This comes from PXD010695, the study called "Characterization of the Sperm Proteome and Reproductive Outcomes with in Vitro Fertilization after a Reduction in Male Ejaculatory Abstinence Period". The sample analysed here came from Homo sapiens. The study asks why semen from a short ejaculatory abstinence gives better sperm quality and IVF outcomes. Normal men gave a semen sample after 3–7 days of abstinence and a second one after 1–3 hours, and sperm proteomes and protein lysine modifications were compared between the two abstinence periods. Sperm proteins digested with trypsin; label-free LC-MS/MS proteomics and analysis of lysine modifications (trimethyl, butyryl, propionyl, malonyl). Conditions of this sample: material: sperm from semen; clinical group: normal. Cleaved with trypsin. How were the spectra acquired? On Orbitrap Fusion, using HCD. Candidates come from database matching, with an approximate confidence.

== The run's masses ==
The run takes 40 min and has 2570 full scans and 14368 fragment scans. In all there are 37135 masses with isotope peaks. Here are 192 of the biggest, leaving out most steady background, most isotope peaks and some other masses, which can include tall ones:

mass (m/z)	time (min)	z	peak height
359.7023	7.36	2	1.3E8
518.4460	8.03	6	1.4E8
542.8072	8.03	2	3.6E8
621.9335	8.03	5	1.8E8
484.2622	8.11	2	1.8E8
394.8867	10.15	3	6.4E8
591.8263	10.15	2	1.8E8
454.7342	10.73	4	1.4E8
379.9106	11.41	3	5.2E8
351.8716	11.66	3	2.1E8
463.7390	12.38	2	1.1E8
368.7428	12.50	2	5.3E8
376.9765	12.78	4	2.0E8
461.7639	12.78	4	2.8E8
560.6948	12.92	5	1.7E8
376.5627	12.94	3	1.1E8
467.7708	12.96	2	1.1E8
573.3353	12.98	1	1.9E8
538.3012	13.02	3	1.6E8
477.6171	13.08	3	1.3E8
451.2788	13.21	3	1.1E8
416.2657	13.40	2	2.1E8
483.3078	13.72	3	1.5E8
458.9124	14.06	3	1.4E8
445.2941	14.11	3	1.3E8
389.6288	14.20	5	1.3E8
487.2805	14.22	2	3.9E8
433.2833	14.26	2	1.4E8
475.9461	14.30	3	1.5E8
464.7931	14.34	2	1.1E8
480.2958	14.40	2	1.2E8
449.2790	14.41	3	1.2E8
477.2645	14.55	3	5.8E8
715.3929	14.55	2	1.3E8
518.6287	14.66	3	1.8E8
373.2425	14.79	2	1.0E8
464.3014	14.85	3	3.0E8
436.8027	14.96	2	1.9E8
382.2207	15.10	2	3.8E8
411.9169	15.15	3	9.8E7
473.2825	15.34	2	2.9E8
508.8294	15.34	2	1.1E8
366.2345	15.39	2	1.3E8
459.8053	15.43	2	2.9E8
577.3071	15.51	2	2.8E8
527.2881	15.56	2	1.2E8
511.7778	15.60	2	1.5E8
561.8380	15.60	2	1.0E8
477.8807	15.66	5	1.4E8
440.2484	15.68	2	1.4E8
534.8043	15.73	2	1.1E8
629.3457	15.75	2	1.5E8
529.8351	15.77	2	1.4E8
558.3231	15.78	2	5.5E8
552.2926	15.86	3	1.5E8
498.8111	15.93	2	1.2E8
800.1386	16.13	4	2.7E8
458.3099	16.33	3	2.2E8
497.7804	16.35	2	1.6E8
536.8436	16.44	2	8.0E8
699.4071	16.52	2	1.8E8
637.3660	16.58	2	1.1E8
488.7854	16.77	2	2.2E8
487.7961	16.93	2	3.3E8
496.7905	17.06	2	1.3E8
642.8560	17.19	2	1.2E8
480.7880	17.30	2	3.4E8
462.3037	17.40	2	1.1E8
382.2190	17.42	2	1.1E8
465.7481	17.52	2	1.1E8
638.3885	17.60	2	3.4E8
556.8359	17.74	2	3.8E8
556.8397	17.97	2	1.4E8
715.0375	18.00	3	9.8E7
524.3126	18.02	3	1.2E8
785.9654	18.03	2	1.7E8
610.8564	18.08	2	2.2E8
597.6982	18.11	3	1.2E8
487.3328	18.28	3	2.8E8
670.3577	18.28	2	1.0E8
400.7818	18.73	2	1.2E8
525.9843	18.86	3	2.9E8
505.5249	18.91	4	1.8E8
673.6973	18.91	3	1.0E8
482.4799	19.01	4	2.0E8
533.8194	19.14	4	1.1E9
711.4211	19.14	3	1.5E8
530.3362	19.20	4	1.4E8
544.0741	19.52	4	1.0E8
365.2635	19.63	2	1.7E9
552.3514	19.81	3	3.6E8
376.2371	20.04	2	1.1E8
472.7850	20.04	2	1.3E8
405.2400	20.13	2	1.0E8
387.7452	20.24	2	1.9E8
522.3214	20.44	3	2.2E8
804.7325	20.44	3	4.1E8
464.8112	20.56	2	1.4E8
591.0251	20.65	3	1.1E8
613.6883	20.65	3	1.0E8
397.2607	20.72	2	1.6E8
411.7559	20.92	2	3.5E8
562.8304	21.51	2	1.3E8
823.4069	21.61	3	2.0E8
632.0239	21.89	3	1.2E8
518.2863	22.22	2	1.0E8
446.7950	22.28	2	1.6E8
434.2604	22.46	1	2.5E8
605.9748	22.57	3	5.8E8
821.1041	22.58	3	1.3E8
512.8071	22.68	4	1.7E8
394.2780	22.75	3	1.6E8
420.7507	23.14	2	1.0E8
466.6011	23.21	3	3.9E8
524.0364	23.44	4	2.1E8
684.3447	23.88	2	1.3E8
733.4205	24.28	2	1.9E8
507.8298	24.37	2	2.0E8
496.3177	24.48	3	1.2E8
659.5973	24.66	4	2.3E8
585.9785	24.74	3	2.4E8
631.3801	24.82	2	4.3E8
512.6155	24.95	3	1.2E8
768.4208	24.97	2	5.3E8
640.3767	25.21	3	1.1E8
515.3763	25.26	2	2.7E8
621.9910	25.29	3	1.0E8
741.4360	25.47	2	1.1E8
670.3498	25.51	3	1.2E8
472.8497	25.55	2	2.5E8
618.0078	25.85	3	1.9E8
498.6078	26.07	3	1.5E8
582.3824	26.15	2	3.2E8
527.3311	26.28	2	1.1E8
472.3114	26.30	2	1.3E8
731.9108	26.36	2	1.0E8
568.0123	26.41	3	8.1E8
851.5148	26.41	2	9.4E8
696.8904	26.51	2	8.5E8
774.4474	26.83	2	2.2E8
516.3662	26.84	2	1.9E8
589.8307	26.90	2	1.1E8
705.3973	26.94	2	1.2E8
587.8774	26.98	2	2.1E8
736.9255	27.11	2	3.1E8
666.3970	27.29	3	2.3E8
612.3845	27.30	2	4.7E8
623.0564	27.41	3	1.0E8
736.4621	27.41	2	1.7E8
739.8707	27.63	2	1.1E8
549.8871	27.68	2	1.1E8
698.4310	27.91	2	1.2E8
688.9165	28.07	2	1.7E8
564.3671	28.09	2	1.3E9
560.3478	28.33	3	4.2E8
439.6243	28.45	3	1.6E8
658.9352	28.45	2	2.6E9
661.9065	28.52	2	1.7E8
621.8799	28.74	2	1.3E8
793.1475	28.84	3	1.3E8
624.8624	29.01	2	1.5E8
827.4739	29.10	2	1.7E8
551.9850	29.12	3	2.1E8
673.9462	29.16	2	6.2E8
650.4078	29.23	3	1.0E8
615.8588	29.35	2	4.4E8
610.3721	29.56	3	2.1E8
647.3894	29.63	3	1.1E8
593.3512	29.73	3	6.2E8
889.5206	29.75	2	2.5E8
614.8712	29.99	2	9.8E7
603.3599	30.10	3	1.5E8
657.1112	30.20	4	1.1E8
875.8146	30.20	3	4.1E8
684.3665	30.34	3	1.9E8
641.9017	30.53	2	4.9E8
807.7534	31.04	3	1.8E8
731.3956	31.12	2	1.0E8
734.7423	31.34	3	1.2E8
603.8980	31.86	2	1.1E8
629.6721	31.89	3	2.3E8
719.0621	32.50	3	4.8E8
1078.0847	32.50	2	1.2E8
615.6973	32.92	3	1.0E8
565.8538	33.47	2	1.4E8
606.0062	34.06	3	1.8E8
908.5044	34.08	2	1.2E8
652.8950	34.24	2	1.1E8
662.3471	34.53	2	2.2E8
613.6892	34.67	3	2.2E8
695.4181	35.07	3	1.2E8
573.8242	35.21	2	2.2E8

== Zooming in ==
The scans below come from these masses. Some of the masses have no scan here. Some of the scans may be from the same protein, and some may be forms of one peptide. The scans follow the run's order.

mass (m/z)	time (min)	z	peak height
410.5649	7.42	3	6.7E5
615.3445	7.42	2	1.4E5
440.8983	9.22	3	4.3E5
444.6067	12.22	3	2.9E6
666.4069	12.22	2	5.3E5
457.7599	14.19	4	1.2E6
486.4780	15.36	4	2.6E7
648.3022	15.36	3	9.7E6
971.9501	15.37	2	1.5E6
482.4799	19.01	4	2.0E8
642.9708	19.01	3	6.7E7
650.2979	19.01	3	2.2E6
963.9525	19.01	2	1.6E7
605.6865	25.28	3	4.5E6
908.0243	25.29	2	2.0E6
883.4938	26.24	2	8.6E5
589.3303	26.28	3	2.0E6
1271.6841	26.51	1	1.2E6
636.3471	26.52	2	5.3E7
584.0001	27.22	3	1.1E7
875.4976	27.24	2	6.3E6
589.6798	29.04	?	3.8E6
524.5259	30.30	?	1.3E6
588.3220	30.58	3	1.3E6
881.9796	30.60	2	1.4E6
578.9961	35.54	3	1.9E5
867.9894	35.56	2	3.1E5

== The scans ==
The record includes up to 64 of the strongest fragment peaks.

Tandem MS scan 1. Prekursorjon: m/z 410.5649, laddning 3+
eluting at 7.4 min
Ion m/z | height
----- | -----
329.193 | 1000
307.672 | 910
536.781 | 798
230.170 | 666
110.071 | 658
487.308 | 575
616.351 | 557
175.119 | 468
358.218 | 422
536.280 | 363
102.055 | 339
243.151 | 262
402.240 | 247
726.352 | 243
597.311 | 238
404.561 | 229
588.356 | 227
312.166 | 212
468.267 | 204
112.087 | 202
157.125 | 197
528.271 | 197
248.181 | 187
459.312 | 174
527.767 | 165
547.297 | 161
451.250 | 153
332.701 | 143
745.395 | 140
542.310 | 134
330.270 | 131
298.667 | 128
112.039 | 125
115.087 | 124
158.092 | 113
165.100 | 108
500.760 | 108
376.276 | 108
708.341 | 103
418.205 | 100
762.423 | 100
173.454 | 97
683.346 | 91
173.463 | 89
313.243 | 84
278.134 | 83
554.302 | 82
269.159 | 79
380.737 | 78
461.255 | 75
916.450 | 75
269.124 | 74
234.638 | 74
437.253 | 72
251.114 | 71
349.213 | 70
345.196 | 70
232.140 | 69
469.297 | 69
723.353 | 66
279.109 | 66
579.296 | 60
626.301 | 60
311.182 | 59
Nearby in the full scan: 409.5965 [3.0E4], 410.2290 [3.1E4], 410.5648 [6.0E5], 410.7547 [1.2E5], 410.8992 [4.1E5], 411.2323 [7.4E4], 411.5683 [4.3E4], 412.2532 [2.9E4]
Call: [+42.0106]-SK[+229.1629]EERPGR [99%]
Protein: Acetoacetyl-CoA synthetase (AACS, Q86V21)
Peaks accounted for: y1 (175.119) | y2 (232.140) | y3 (329.193) | y3++ (165.100) | y4++ (243.151) | y5++ (307.672) | b2 (487.308) | b3 (616.351) | b4 (745.395) | b5++ (451.250) | y1-NH3 (158.092) | y3-H2O (311.182) | y3-NH3 (312.166) | y4-NH3 (468.267) | y4-NH3++ (234.638) | y5-NH3 (597.311) | y5-H2O++ (298.667) | y6-NH3 (726.352) | y7-NH3++ (542.310) | b2-H2O (469.297) | a1 (102.055) | a2 (459.312) | a3 (588.356) | prec-H2O+++ (404.561) | imm. R-NH3 (112.087) | whole tag (230.170)

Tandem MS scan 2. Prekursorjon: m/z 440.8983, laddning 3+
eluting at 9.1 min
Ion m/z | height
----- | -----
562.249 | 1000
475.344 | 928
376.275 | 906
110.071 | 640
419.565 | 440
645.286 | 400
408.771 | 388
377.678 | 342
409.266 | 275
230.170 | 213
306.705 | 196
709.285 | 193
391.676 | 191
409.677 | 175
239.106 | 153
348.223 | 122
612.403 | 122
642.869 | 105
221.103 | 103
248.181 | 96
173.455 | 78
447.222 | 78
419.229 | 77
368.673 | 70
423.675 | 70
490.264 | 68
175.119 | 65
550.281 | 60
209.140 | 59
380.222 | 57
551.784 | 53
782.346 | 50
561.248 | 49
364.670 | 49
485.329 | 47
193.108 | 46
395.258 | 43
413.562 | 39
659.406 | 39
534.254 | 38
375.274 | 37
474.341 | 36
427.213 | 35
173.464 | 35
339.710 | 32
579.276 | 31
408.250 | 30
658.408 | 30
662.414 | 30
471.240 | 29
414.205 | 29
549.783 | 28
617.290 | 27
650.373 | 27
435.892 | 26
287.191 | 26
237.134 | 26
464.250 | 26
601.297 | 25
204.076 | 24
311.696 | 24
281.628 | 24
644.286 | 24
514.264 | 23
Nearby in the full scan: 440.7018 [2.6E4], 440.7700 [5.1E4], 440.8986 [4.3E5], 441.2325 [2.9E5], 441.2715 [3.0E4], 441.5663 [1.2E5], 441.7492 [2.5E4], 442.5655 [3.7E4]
Call: [+229.1629]-GC[+57.0215]DM[+15.9949]HVK[+229.1629] [99%]
Protein: Sperm acrosome-associated protein 5 (SPACA5, Q96QH8)
Peaks accounted for: y1 (376.275) | y2 (475.344) | y3 (612.403) | y3++ (306.705) | y4++ (380.222) | b1 (287.191) | b2 (447.222) | b3 (562.249) | b4 (709.285) | b5++ (423.675) | y4-CH4SO++ (348.223) | b4-CH4SO (645.286) | b5-CH4SO (782.346) | a2 (419.229) | a3 (534.254) | prec-CH4SO+++ (419.565) | internal HV-CO (209.140) | internal HV (237.134) | imm. H (110.071) | whole tag (230.170)

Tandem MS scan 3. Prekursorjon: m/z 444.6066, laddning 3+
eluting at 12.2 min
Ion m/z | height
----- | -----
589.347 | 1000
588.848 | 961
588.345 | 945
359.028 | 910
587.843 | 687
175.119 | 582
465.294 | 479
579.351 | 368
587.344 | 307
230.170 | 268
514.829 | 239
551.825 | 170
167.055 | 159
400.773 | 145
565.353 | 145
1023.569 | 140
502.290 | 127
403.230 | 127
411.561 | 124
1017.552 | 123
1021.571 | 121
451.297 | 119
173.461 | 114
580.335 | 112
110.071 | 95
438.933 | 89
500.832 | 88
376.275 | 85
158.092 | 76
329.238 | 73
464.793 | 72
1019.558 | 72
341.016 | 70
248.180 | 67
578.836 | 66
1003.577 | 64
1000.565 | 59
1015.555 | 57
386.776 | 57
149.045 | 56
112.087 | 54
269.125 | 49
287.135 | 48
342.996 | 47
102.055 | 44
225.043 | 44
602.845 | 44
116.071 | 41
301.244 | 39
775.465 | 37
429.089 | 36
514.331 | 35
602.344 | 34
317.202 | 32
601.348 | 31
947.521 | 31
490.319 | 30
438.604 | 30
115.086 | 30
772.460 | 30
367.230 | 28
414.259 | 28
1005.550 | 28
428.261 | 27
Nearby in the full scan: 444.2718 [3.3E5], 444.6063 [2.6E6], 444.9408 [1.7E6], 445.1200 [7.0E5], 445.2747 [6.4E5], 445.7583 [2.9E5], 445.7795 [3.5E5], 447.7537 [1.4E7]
Call: [+229.1629]-VNK[+229.1629]EVER [95%]
Protein: Glutamine amidotransferase-like class 1 domain-containing protein 3, mitochondrial (GATD3, P0DPI2)
Peaks accounted for: y1 (175.119) | y3 (403.230) | y6 (1003.577) | y6++ (502.290) | b1 (329.238) | b3++ (400.773) | b4++ (465.294) | b5++ (514.829) | b6++ (579.351) | y1-NH3 (158.092) | y2-NH3 (287.135) | a1 (301.244) | prec-H2O+++ (438.604) | prec-NH3+++ (438.933) | internal NK[+229.1629]E (601.348) | imm. E (102.055) | imm. R-NH3 (112.087) | whole tag (230.170)

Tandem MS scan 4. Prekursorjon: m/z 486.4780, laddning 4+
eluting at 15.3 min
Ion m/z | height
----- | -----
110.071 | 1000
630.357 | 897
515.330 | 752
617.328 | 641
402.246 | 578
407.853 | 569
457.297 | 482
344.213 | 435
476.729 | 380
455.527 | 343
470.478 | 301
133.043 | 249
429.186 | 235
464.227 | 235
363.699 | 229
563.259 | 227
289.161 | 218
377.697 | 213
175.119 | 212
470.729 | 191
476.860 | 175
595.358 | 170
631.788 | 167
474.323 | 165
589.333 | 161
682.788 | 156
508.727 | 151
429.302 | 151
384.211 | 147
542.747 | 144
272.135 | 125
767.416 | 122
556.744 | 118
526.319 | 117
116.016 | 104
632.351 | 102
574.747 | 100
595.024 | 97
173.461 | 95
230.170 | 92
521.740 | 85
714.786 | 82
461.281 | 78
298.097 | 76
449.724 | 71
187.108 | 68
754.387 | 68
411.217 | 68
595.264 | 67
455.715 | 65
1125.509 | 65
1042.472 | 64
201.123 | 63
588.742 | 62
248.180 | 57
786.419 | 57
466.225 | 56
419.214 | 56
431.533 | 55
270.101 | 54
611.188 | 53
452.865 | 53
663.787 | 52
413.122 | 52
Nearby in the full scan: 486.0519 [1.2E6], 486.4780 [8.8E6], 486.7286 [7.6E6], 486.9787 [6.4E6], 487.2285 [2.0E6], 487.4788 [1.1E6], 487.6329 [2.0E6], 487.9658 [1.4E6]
Call: [+229.1629]-NLC[+57.0215]HM[+15.9949]DC[+57.0215]HDLLNR [99%]
Protein: Sperm acrosome-associated protein 5 (SPACA5, Q96QH8)
Peaks accounted for: y1 (175.119) | y2 (289.161) | y3 (402.246) | y4 (515.330) | y5 (630.357) | y6 (767.416) | y6++ (384.211) | y7++ (464.227) | y8 (1042.472) | y8++ (521.740) | y9++ (595.264) | y10++ (663.787) | b1 (344.213) | b2 (457.297) | b3 (617.328) | b4 (754.387) | b4++ (377.697) | b6++ (508.727) | b7++ (588.742) | b9++ (714.786) | b9+++ (476.860) | y2-NH3 (272.135) | y7-NH3++ (455.715) | y9-CH4SO (1125.509) | y9-CH4SO++ (563.259) | y10-CH4SO++ (631.788) | a2 (429.302) | a3 (589.333) | prec-CH4SO++++ (470.478) | internal C[+57.0215]H-CO (270.101) | internal C[+57.0215]H (298.097) | internal DC[+57.0215]H (413.122) | imm. H (110.071) | imm. C(cam) (133.043) | whole tag (230.170) | prec-CH4SO++++ isotope (470.729)

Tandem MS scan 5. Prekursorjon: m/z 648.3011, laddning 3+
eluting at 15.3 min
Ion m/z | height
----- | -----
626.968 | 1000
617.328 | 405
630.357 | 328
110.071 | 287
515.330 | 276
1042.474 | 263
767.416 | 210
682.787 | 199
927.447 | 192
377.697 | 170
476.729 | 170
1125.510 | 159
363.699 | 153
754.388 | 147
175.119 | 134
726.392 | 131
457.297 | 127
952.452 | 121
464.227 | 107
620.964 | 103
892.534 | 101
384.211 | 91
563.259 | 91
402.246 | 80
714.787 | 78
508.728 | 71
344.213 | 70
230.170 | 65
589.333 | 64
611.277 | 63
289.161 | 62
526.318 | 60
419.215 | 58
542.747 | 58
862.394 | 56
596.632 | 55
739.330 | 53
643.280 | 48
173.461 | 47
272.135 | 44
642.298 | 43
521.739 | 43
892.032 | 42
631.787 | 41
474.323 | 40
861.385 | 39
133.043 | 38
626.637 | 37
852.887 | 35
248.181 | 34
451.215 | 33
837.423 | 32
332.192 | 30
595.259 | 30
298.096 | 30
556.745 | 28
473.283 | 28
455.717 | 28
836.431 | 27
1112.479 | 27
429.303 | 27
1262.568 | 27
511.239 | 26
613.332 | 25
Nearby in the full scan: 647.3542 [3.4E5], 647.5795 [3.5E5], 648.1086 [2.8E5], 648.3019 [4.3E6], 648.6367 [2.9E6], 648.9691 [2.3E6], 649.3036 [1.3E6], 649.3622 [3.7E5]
Same neutral mass as scan 4, in a different charge state and at about the same time. Shared peaks include scan 4's y4, y5, y6, y6++, y7++, y8, y8++ and y9++.
Call: [+229.1629]-NLC[+57.0215]HM[+15.9949]DC[+57.0215]HDLLNR [99%]
Protein: Sperm acrosome-associated protein 5 (SPACA5, Q96QH8)
Peaks accounted for: y1 (175.119) | y2 (289.161) | y3 (402.246) | y4 (515.330) | y5 (630.357) | y6 (767.416) | y6++ (384.211) | y7 (927.447) | y7++ (464.227) | y8 (1042.474) | y8++ (521.739) | y9++ (595.259) | b1 (344.213) | b2 (457.297) | b3 (617.328) | b4 (754.388) | b4++ (377.697) | b5++ (451.215) | b6++ (508.728) | b9++ (714.787) | y2-NH3 (272.135) | y5-NH3 (613.332) | y7-NH3++ (455.717) | y9-CH4SO (1125.510) | y9-CH4SO++ (563.259) | y10-CH4SO (1262.568) | b5-CH4SO (837.423) | b6-CH4SO (952.452) | b7-CH4SO (1112.479) | a2 (429.303) | a3 (589.333) | a4 (726.392) | prec-CH4SO+++ (626.968) | prec-H2O+++ (642.298) | internal C[+57.0215]H (298.096) | imm. H (110.071) | imm. C(cam) (133.043) | whole tag (230.170)

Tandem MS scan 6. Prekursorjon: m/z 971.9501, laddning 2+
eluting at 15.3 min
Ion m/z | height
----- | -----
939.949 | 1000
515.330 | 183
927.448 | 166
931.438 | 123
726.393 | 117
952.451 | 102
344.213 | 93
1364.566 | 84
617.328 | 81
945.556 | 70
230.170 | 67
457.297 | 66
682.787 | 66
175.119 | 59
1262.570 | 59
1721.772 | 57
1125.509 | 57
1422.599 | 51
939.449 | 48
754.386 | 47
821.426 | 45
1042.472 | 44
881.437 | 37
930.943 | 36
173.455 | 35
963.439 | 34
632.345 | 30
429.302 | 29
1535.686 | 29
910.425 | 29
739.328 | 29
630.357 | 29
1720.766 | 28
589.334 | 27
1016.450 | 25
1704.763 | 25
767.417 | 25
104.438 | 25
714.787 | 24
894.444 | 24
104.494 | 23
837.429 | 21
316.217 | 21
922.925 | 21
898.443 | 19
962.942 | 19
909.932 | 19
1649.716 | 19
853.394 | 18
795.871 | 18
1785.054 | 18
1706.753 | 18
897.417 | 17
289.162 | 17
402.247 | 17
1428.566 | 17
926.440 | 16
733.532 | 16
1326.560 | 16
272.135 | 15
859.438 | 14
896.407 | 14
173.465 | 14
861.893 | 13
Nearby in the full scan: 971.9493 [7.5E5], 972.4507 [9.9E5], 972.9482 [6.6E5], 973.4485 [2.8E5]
The same neutral mass as scan 4, in a different charge state and at about the same time. Shared peaks include that scan's b9++, y1, y2, y3, y4, y5, y6 and y8.
Call: [+229.1629]-NLC[+57.0215]HM[+15.9949]DC[+57.0215]HDLLNR [99%]
Protein: Sperm acrosome-associated protein 5 (SPACA5, Q96QH8)
Peaks accounted for: y1 (175.119) | y2 (289.162) | y3 (402.247) | y4 (515.330) | y5 (630.357) | y6 (767.417) | y7 (927.448) | y8 (1042.472) | y10 (1326.560) | b1 (344.213) | b2 (457.297) | b3 (617.328) | b4 (754.386) | b6 (1016.450) | b9 (1428.566) | b9++ (714.787) | y2-NH3 (272.135) | y7-NH3 (910.425) | y9-CH4SO (1125.509) | y10-CH4SO (1262.570) | y11-CH4SO (1422.599) | y12-CH4SO (1535.686) | b5-CH4SO (837.429) | b6-CH4SO (952.451) | b9-CH4SO (1364.566) | a1 (316.217) | a2 (429.302) | a3 (589.334) | a4 (726.393) | prec-CH4SO++ (939.949) | prec-H2O++ (962.942) | prec-NH3++ (963.439) | whole tag (230.170)

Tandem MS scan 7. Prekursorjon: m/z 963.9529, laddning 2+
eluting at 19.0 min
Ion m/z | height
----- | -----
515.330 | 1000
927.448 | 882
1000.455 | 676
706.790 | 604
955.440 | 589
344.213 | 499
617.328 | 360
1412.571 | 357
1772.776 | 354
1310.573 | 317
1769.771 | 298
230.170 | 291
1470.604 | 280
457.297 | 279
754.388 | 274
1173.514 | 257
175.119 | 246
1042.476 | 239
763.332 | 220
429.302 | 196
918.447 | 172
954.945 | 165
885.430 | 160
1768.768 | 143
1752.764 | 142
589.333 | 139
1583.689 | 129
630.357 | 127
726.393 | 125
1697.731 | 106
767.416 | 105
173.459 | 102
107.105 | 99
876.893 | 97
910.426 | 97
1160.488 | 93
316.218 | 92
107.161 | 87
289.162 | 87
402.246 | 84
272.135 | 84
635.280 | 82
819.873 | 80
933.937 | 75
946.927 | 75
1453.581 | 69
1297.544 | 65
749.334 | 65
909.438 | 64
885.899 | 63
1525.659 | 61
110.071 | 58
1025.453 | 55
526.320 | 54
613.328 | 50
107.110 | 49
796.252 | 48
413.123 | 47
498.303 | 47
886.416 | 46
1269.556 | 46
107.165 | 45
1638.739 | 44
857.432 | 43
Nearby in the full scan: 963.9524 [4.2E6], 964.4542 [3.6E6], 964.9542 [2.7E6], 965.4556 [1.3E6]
Relative to scan 5, this peptide measures about 15.99 Da lighter. The peaks in common include scan 5's y1, y2, y3, y4, y5, y6, y7 and y8. Moved by the same mass, divided by the ion's charge: that scan's b9++ to 706.790.
Call: [+229.1629]-NLC[+57.0215]HMDC[+57.0215]HDLLNR [99%]
Protein: Sperm acrosome-associated protein 5 (SPACA5, Q96QH8)
Peaks accounted for: y1 (175.119) | y2 (289.162) | y3 (402.246) | y4 (515.330) | y5 (630.357) | y6 (767.416) | y7 (927.448) | y8 (1042.476) | y9 (1173.514) | y10 (1310.573) | y11 (1470.604) | y12 (1583.689) | b1 (344.213) | b2 (457.297) | b3 (617.328) | b4 (754.388) | b5 (885.430) | b6 (1000.455) | b7 (1160.488) | b8 (1297.544) | b9 (1412.571) | b9++ (706.790) | b10 (1525.659) | b10++ (763.332) | b11 (1638.739) | b11++ (819.873) | b12++ (876.893) | y2-NH3 (272.135) | y4-NH3 (498.303) | y5-NH3 (613.328) | y7-H2O (909.438) | y7-NH3 (910.426) | y8-NH3 (1025.453) | y11-NH3 (1453.581) | a1 (316.218) | a2 (429.302) | a3 (589.333) | a4 (726.393) | a5 (857.432) | a8 (1269.556) | prec-H2O++ (954.945) | prec-NH3++ (955.440) | internal DC[+57.0215]H (413.123) | imm. H (110.071) | whole tag (230.170)

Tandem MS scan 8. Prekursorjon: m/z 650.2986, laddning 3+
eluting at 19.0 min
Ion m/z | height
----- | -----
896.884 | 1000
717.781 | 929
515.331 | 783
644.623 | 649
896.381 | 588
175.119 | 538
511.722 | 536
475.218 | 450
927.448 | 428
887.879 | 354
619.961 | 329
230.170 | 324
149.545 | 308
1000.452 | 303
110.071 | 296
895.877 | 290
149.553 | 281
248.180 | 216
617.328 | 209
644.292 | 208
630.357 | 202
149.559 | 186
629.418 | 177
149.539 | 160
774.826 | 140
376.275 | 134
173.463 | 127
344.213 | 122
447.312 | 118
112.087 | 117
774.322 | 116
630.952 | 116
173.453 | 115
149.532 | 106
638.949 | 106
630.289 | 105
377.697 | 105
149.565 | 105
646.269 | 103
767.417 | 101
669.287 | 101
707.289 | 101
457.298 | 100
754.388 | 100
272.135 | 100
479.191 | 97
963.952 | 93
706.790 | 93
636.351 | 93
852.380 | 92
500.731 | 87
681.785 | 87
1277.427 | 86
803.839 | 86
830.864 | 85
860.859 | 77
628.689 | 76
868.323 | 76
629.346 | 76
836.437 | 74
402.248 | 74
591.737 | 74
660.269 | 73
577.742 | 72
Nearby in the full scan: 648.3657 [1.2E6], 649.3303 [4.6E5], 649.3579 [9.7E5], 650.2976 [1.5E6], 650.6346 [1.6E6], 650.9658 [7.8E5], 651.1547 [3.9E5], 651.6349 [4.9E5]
Compared with scan 7, this peptide measures about 21.98 Da heavier. The peaks in common include scan 7's b3, b4, y1, y3, y4, y5, y6 and y7. Moved by the same mass, divided by the ion's charge: that scan's b9++ to 717.781, b10++ to 774.322, b11++ to 830.864, b12++ to 887.879.
Call: [+229.1629]-NLC[+57.0215]HMDC[+57.0215]HDLLNR + a sodium ion in place of a proton (+21.982 Da) (site open) [90%]
Protein: Sperm acrosome-associated protein 5 (SPACA5, Q96QH8)
Peaks accounted for: y1 (175.119) | y3 (402.248) | y4 (515.331) | y5 (630.357) | y6 (767.417) | y7 (927.448) | b1 (344.213) | b2 (457.298) | b3 (617.328) | b4 (754.388) | b4++ (377.697) | b6++ (511.722) | b7++ (591.737) | b8++ (660.269) | b9++ (717.781) | b10++ (774.322) | b11++ (830.864) | b12++ (887.879) | y2-NH3 (272.135) | prec-H2O+++ (644.292) | prec-NH3+++ (644.623) | imm. H (110.071) | imm. R-NH3 (112.087) | whole tag (230.170) | b10++ isotope (774.826)

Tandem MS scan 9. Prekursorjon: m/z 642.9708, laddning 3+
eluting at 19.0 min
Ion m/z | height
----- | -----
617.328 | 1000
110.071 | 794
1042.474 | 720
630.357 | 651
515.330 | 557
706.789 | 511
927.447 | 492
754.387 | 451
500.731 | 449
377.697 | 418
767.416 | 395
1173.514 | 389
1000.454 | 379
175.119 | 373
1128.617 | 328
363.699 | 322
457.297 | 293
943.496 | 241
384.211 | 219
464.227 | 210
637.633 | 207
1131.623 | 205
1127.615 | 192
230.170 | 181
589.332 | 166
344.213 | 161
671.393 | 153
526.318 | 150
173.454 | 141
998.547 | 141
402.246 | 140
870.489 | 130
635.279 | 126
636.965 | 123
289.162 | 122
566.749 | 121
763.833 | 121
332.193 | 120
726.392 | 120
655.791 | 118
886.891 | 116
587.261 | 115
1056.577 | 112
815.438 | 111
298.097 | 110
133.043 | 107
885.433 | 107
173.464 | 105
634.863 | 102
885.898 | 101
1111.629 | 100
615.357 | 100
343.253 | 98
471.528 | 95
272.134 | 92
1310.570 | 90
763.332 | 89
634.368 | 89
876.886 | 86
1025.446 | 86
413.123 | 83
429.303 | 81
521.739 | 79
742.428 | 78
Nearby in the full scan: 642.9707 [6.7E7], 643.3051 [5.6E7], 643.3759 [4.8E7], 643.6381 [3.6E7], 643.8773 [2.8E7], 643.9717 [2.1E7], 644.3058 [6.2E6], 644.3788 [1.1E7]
Same neutral mass as scan 7, at another charge and at about the same time. Shared peaks include that scan's y3, y4, y5, y6, y7, y8, y9 and y10.
Call: [+229.1629]-NLC[+57.0215]HMDC[+57.0215]HDLLNR [99%]
Protein: Sperm acrosome-associated protein 5 (SPACA5, Q96QH8)
Peaks accounted for: y1 (175.119) | y2 (289.162) | y3 (402.246) | y4 (515.330) | y5 (630.357) | y6 (767.416) | y6++ (384.211) | y7 (927.447) | y7++ (464.227) | y8 (1042.474) | y8++ (521.739) | y9 (1173.514) | y9++ (587.261) | y10 (1310.570) | y10++ (655.791) | b1 (344.213) | b2 (457.297) | b3 (617.328) | b4 (754.387) | b4++ (377.697) | b5 (885.433) | b6 (1000.454) | b6++ (500.731) | b9++ (706.789) | b10++ (763.332) | y2-NH3 (272.134) | y8-NH3 (1025.446) | a2 (429.303) | a3 (589.332) | a4 (726.392) | prec-H2O+++ (636.965) | internal C[+57.0215]H (298.097) | internal DC[+57.0215]H (413.123) | imm. H (110.071) | imm. C(cam) (133.043) | whole tag (230.170) | b10++ isotope (763.833)
Probable second peptide in the scan: [+229.1629]-LQAEAQQLR (2+), giving y5 (615.357) | b4 (671.393) | b5 (742.428) | y7 (815.438) | b6 (870.489) | y8 (943.496) | b7 (998.547) | b8 (1111.629)

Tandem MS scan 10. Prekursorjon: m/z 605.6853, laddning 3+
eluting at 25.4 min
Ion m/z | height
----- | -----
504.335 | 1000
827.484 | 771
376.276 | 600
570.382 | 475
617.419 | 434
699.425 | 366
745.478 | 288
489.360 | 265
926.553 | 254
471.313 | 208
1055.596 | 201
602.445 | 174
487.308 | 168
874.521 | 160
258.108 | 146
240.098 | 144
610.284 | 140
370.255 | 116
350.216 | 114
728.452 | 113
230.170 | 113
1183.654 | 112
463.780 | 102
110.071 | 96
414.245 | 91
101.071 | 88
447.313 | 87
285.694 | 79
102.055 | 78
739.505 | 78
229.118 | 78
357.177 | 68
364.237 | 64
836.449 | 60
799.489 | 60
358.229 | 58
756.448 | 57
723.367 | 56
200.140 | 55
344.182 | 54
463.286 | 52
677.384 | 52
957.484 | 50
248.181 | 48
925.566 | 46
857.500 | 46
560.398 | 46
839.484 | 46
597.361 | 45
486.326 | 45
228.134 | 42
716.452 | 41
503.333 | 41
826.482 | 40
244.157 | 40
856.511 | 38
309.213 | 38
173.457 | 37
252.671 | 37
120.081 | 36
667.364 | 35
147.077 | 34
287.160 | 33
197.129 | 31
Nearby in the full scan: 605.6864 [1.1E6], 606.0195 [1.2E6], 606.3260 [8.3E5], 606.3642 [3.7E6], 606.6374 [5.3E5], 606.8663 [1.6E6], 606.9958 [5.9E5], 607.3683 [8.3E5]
Call: [+229.1629]-LGENNAELNALAK[+229.1629] [90%]
Protein: Carboxypeptidase B (CPB1, P15086)
Peaks accounted for: y1 (376.276) | y2 (447.313) | y3 (560.398) | y5 (745.478) | b7 (957.484) | y5-NH3 (728.452) | imm. E (102.055) | whole tag (230.170)

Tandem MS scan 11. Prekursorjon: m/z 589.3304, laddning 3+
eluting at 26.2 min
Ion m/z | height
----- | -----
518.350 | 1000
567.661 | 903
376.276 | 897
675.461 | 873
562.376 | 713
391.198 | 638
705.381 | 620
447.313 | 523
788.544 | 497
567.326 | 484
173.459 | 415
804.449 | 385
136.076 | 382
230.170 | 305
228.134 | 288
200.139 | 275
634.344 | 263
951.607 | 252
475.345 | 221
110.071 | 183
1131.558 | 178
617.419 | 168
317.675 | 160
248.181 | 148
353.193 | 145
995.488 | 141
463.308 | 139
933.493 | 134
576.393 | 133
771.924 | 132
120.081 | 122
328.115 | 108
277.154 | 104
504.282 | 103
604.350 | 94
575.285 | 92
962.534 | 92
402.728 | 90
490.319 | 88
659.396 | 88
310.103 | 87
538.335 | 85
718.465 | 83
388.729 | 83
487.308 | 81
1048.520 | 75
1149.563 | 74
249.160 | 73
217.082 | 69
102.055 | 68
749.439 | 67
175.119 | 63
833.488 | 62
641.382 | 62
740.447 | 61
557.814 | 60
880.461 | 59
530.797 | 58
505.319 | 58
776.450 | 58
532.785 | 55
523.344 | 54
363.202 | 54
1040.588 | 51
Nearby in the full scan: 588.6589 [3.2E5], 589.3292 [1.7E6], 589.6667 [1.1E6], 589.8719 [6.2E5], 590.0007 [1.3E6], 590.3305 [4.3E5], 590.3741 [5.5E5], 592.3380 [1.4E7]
Call: [+229.1629]-SLGM[+15.9949]AVEDTVAAK[+229.1629] [99%]
Protein: Ketimine reductase mu-crystallin (CRYM, Q14894)
Peaks accounted for: y1 (376.276) | y2 (447.313) | y3 (518.350) | y4 (617.419) | y5 (718.465) | y6 (833.488) | y7 (962.534) | b3 (487.308) | b4 (634.344) | b5 (705.381) | b6 (804.449) | b7 (933.493) | b8 (1048.520) | b9 (1149.563) | y9-H2O++ (557.814) | b5-CH4SO (641.382) | b6-CH4SO (740.447) | b9-H2O (1131.558) | a6 (776.450) | imm. E (102.055) | whole tag (230.170)

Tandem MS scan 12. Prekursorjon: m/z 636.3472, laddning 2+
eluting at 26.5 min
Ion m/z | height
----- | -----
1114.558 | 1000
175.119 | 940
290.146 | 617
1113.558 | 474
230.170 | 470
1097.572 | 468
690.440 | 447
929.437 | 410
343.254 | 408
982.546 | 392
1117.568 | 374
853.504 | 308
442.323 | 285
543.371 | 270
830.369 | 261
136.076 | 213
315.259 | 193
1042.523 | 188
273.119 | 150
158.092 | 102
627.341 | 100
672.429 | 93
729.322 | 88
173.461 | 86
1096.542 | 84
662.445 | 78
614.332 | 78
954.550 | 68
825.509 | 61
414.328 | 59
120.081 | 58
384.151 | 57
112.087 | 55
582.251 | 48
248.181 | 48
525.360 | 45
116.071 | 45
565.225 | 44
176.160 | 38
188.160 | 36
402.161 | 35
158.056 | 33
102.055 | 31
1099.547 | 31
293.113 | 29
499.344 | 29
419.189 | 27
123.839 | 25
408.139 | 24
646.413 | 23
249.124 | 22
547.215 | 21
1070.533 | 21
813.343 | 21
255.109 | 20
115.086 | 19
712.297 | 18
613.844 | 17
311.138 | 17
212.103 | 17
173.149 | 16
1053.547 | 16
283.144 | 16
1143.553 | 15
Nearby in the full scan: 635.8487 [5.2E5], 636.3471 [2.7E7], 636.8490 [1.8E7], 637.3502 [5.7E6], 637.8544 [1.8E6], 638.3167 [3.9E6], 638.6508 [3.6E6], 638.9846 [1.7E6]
Call: [+229.1629]-LVTFYEDR [99%]
Protein: Ketimine reductase mu-crystallin (CRYM, Q14894)
Peaks accounted for: y1 (175.119) | y2 (290.146) | y3 (419.189) | y4 (582.251) | y5 (729.322) | y6 (830.369) | y7 (929.437) | b1 (343.254) | b2 (442.323) | b3 (543.371) | b4 (690.440) | b5 (853.504) | b6 (982.546) | b7 (1097.572) | y1-NH3 (158.092) | y2-NH3 (273.119) | y3-NH3 (402.161) | y4-NH3 (565.225) | y5-NH3 (712.297) | y6-NH3 (813.343) | b3-H2O (525.360) | b4-H2O (672.429) | a1 (315.259) | a2 (414.328) | a4 (662.445) | a5 (825.509) | a6 (954.550) | prec-H2O++ (627.341) | internal TF (249.124) | internal FY-CO (283.144) | internal YE (293.113) | internal FY (311.138) | internal YED (408.139) | imm. E (102.055) | imm. R-NH3 (112.087) | imm. F (120.081) | imm. Y (136.076) | whole tag (230.170)

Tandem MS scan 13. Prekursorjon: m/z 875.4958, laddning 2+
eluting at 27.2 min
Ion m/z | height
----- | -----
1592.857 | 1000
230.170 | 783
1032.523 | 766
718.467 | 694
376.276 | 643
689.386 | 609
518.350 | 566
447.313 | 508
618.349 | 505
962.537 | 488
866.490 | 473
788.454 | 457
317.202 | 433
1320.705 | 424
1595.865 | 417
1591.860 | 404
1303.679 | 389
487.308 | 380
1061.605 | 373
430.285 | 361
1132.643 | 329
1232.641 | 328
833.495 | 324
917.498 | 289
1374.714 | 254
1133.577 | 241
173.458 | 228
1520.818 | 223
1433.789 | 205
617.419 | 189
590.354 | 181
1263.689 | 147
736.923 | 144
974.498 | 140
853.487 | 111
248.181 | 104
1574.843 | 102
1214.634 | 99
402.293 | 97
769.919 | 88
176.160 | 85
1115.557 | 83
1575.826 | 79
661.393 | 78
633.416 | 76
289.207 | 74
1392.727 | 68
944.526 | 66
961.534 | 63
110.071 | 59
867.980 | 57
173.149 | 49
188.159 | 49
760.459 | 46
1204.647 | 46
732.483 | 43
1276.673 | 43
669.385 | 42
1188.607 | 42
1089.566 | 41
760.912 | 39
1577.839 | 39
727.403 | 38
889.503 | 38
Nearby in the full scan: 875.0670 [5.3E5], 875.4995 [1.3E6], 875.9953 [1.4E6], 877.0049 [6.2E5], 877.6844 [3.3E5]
Compared with scan 11, the neutral mass is about 15.99 Da lighter. Recurring here: that scan's b3, y1, y2, y3, y4, y5, y6 and y7. Moved by the same mass: scan 11's b4 to 618.349, b5 to 689.386, b6 to 788.454, b7 to 917.498, b8 to 1032.523.
Call: [+229.1629]-SLGMAVEDTVAAK[+229.1629] [99%]
Protein: Ketimine reductase mu-crystallin (CRYM, Q14894)
Peaks accounted for: y1 (376.276) | y2 (447.313) | y3 (518.350) | y4 (617.419) | y5 (718.467) | y6 (833.495) | y7 (962.537) | y8 (1061.605) | y9 (1132.643) | y10 (1263.689) | y11 (1320.705) | y12 (1433.789) | b1 (317.202) | b2 (430.285) | b3 (487.308) | b4 (618.349) | b5 (689.386) | b6 (788.454) | b7 (917.498) | b8 (1032.523) | b9 (1133.577) | b10 (1232.641) | b11 (1303.679) | b12 (1374.714) | y7-H2O (944.526) | b9-H2O (1115.557) | b10-H2O (1214.634) | a1 (289.207) | a2 (402.293) | a4 (590.354) | a5 (661.393) | a6 (760.459) | a7 (889.503) | a10 (1204.647) | prec-H2O++ (866.490) | whole tag (230.170)

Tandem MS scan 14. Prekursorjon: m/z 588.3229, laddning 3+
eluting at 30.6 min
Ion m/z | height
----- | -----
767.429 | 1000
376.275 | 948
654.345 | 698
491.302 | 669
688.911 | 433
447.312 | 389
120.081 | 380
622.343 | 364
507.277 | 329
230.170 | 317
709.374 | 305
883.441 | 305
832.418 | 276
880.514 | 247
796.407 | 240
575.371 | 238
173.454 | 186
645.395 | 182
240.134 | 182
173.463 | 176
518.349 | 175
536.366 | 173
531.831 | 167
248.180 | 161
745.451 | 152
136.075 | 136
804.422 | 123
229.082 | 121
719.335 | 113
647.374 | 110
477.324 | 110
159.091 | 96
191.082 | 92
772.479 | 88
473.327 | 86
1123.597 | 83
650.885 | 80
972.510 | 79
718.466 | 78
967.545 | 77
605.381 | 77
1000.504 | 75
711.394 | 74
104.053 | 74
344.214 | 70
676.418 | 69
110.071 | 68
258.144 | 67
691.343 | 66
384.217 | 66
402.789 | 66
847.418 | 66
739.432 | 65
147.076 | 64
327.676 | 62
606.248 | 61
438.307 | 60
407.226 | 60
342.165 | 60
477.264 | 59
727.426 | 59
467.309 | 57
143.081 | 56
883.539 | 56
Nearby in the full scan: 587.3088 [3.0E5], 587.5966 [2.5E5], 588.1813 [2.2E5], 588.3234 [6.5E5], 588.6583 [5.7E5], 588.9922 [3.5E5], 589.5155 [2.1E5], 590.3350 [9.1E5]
Call: [+229.1629]-NYFLLSSSMDK[+229.1629] [99%]
Protein: WD repeat-containing protein 44 (WDR44, Q5JSH3)
Peaks accounted for: y1 (376.275) | y2 (491.302) | y3 (622.343) | y4 (709.374) | y5 (796.407) | y6 (883.441) | b1 (344.214) | b2 (507.277) | b3 (654.345) | b4 (767.429) | b5 (880.514) | b6 (967.545) | b8-H2O (1123.597) | a4 (739.432) | imm. M (104.053) | imm. F (120.081) | imm. Y (136.075) | whole tag (230.170)

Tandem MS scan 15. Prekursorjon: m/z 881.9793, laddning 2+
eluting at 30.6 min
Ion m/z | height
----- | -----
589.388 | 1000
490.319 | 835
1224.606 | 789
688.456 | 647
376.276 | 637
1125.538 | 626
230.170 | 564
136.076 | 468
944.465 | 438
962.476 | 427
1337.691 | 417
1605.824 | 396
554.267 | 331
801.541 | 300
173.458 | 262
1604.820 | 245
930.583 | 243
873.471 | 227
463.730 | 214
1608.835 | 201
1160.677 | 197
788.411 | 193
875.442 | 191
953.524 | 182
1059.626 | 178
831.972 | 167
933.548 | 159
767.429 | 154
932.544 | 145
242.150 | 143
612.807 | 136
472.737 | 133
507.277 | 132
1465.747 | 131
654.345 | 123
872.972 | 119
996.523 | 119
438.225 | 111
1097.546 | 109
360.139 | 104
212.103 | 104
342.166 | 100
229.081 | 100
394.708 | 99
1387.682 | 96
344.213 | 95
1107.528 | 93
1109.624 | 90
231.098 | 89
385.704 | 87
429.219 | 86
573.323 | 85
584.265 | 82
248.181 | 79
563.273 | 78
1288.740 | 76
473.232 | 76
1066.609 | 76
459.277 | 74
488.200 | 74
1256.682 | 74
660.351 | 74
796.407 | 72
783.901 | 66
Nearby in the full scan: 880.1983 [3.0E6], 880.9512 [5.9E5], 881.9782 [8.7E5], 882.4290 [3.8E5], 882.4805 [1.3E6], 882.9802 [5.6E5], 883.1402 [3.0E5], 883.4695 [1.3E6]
Same neutral mass as scan 14, in a different charge state and at about the same time. Recurring here: that scan's b1, b2, b3, b4, y1 and y5.
Call: [+229.1629]-NYFLLSSSMDK[+229.1629] [99%]
Protein: WD repeat-containing protein 44 (WDR44, Q5JSH3)
Peaks accounted for: y1 (376.276) | y5 (796.407) | y7 (996.523) | y9 (1256.682) | b1 (344.213) | b2 (507.277) | b3 (654.345) | b4 (767.429) | b10 (1387.682) | prec-H2O++ (872.972) | prec-NH3++ (873.471) | imm. Y (136.076) | whole tag (230.170)

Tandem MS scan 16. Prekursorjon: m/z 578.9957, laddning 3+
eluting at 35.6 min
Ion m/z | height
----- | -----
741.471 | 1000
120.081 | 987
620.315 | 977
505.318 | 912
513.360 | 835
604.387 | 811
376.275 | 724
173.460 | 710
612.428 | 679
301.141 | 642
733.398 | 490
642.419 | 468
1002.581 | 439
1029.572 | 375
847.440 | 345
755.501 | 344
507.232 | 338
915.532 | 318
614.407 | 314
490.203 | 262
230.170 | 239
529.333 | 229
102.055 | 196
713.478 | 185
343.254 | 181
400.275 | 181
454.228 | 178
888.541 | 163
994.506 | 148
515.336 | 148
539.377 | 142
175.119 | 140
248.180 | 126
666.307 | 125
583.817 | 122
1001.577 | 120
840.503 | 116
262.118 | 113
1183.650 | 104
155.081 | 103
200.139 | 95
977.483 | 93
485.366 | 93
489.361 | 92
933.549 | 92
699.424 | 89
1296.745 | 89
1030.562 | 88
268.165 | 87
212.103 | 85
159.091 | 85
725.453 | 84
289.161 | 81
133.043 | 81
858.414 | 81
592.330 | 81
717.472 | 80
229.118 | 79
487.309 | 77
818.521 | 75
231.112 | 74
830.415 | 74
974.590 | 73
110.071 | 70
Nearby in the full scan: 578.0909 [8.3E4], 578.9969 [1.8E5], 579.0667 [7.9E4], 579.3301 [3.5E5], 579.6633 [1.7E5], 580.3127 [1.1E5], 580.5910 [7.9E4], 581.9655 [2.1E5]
Call: [+229.1629]-LGLVEFNILW[+31.9898]NR [90%]
Protein: Calpain-1 catalytic subunit (CAPN1, P07384)
Peaks accounted for: y1 (175.119) | y2 (289.161) | y3 (507.232) | y4 (620.315) | y5 (733.398) | y6 (847.440) | y7 (994.506) | b1 (343.254) | b2 (400.275) | b3 (513.360) | b4 (612.428) | b5 (741.471) | b6 (888.541) | b7 (1002.581) | y3-NH3 (490.203) | y6-NH3 (830.415) | y7-NH3 (977.483) | a3 (485.366) | a5 (713.478) | a7 (974.590) | internal VE (229.118) | internal FN (262.118) | imm. E (102.055) | imm. F (120.081) | imm. W (159.091) | whole tag (230.170)

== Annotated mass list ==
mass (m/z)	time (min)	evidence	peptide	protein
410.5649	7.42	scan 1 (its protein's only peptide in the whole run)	[+42.0106]-SK[+229.1629]EERPGR	AACS (rests on one peptide)
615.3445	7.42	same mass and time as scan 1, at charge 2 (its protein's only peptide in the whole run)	[+42.0106]-SK[+229.1629]EERPGR	AACS (rests on one peptide)
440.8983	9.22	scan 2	[+229.1629]-GC[+57.0215]DM[+15.9949]HVK[+229.1629]	SPACA5
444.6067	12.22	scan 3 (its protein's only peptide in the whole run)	[+229.1629]-VNK[+229.1629]EVER	GATD3 (rests on one peptide)
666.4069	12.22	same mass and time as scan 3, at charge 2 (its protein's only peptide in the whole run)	[+229.1629]-VNK[+229.1629]EVER	GATD3 (rests on one peptide)
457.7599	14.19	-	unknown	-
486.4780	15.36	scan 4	[+229.1629]-NLC[+57.0215]HM[+15.9949]DC[+57.0215]HDLLNR	SPACA5
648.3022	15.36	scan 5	[+229.1629]-NLC[+57.0215]HM[+15.9949]DC[+57.0215]HDLLNR	SPACA5
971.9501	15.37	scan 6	[+229.1629]-NLC[+57.0215]HM[+15.9949]DC[+57.0215]HDLLNR	SPACA5
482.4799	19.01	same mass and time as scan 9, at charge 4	[+229.1629]-NLC[+57.0215]HMDC[+57.0215]HDLLNR	SPACA5
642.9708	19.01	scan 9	[+229.1629]-NLC[+57.0215]HMDC[+57.0215]HDLLNR	SPACA5
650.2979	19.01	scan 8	[+229.1629]-NLC[+57.0215]HMDC[+57.0215]HDLLNR with a sodium ion in place of a proton (+21.982 Da) (unlocalised)	SPACA5
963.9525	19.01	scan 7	[+229.1629]-NLC[+57.0215]HMDC[+57.0215]HDLLNR	SPACA5
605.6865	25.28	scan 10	[+229.1629]-LGENNAELNALAK[+229.1629]	CPB1
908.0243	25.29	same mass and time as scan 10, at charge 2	[+229.1629]-LGENNAELNALAK[+229.1629]	CPB1
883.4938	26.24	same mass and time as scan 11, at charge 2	[+229.1629]-SLGM[+15.9949]AVEDTVAAK[+229.1629]	CRYM
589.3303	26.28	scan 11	[+229.1629]-SLGM[+15.9949]AVEDTVAAK[+229.1629]	CRYM
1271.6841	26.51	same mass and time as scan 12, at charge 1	[+229.1629]-LVTFYEDR	CRYM
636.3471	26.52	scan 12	[+229.1629]-LVTFYEDR	CRYM
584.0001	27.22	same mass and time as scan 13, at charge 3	[+229.1629]-SLGMAVEDTVAAK[+229.1629]	CRYM
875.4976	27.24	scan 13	[+229.1629]-SLGMAVEDTVAAK[+229.1629]	CRYM
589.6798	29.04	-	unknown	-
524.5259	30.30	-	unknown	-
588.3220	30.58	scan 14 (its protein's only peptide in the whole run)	[+229.1629]-NYFLLSSSMDK[+229.1629]	WDR44 (rests on one peptide)
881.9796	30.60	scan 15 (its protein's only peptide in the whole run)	[+229.1629]-NYFLLSSSMDK[+229.1629]	WDR44 (rests on one peptide)
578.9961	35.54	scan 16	[+229.1629]-LGLVEFNILW[+31.9898]NR	CAPN1
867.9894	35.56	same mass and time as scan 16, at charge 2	[+229.1629]-LGLVEFNILW[+31.9898]NR	CAPN1

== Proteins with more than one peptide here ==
- Scans 2, 4, 5, 6, 7, 8 and 9: 2 peptides of Sperm acrosome-associated protein 5 (SPACA5, Q96QH8). These scans cover residues 94-106 and 146-152 of its 159 residues.
- Scans 11, 12 and 13: 2 peptides of Ketimine reductase mu-crystallin (CRYM, Q14894). These scans cover residues 76-83 and 292-304 of its 314 residues.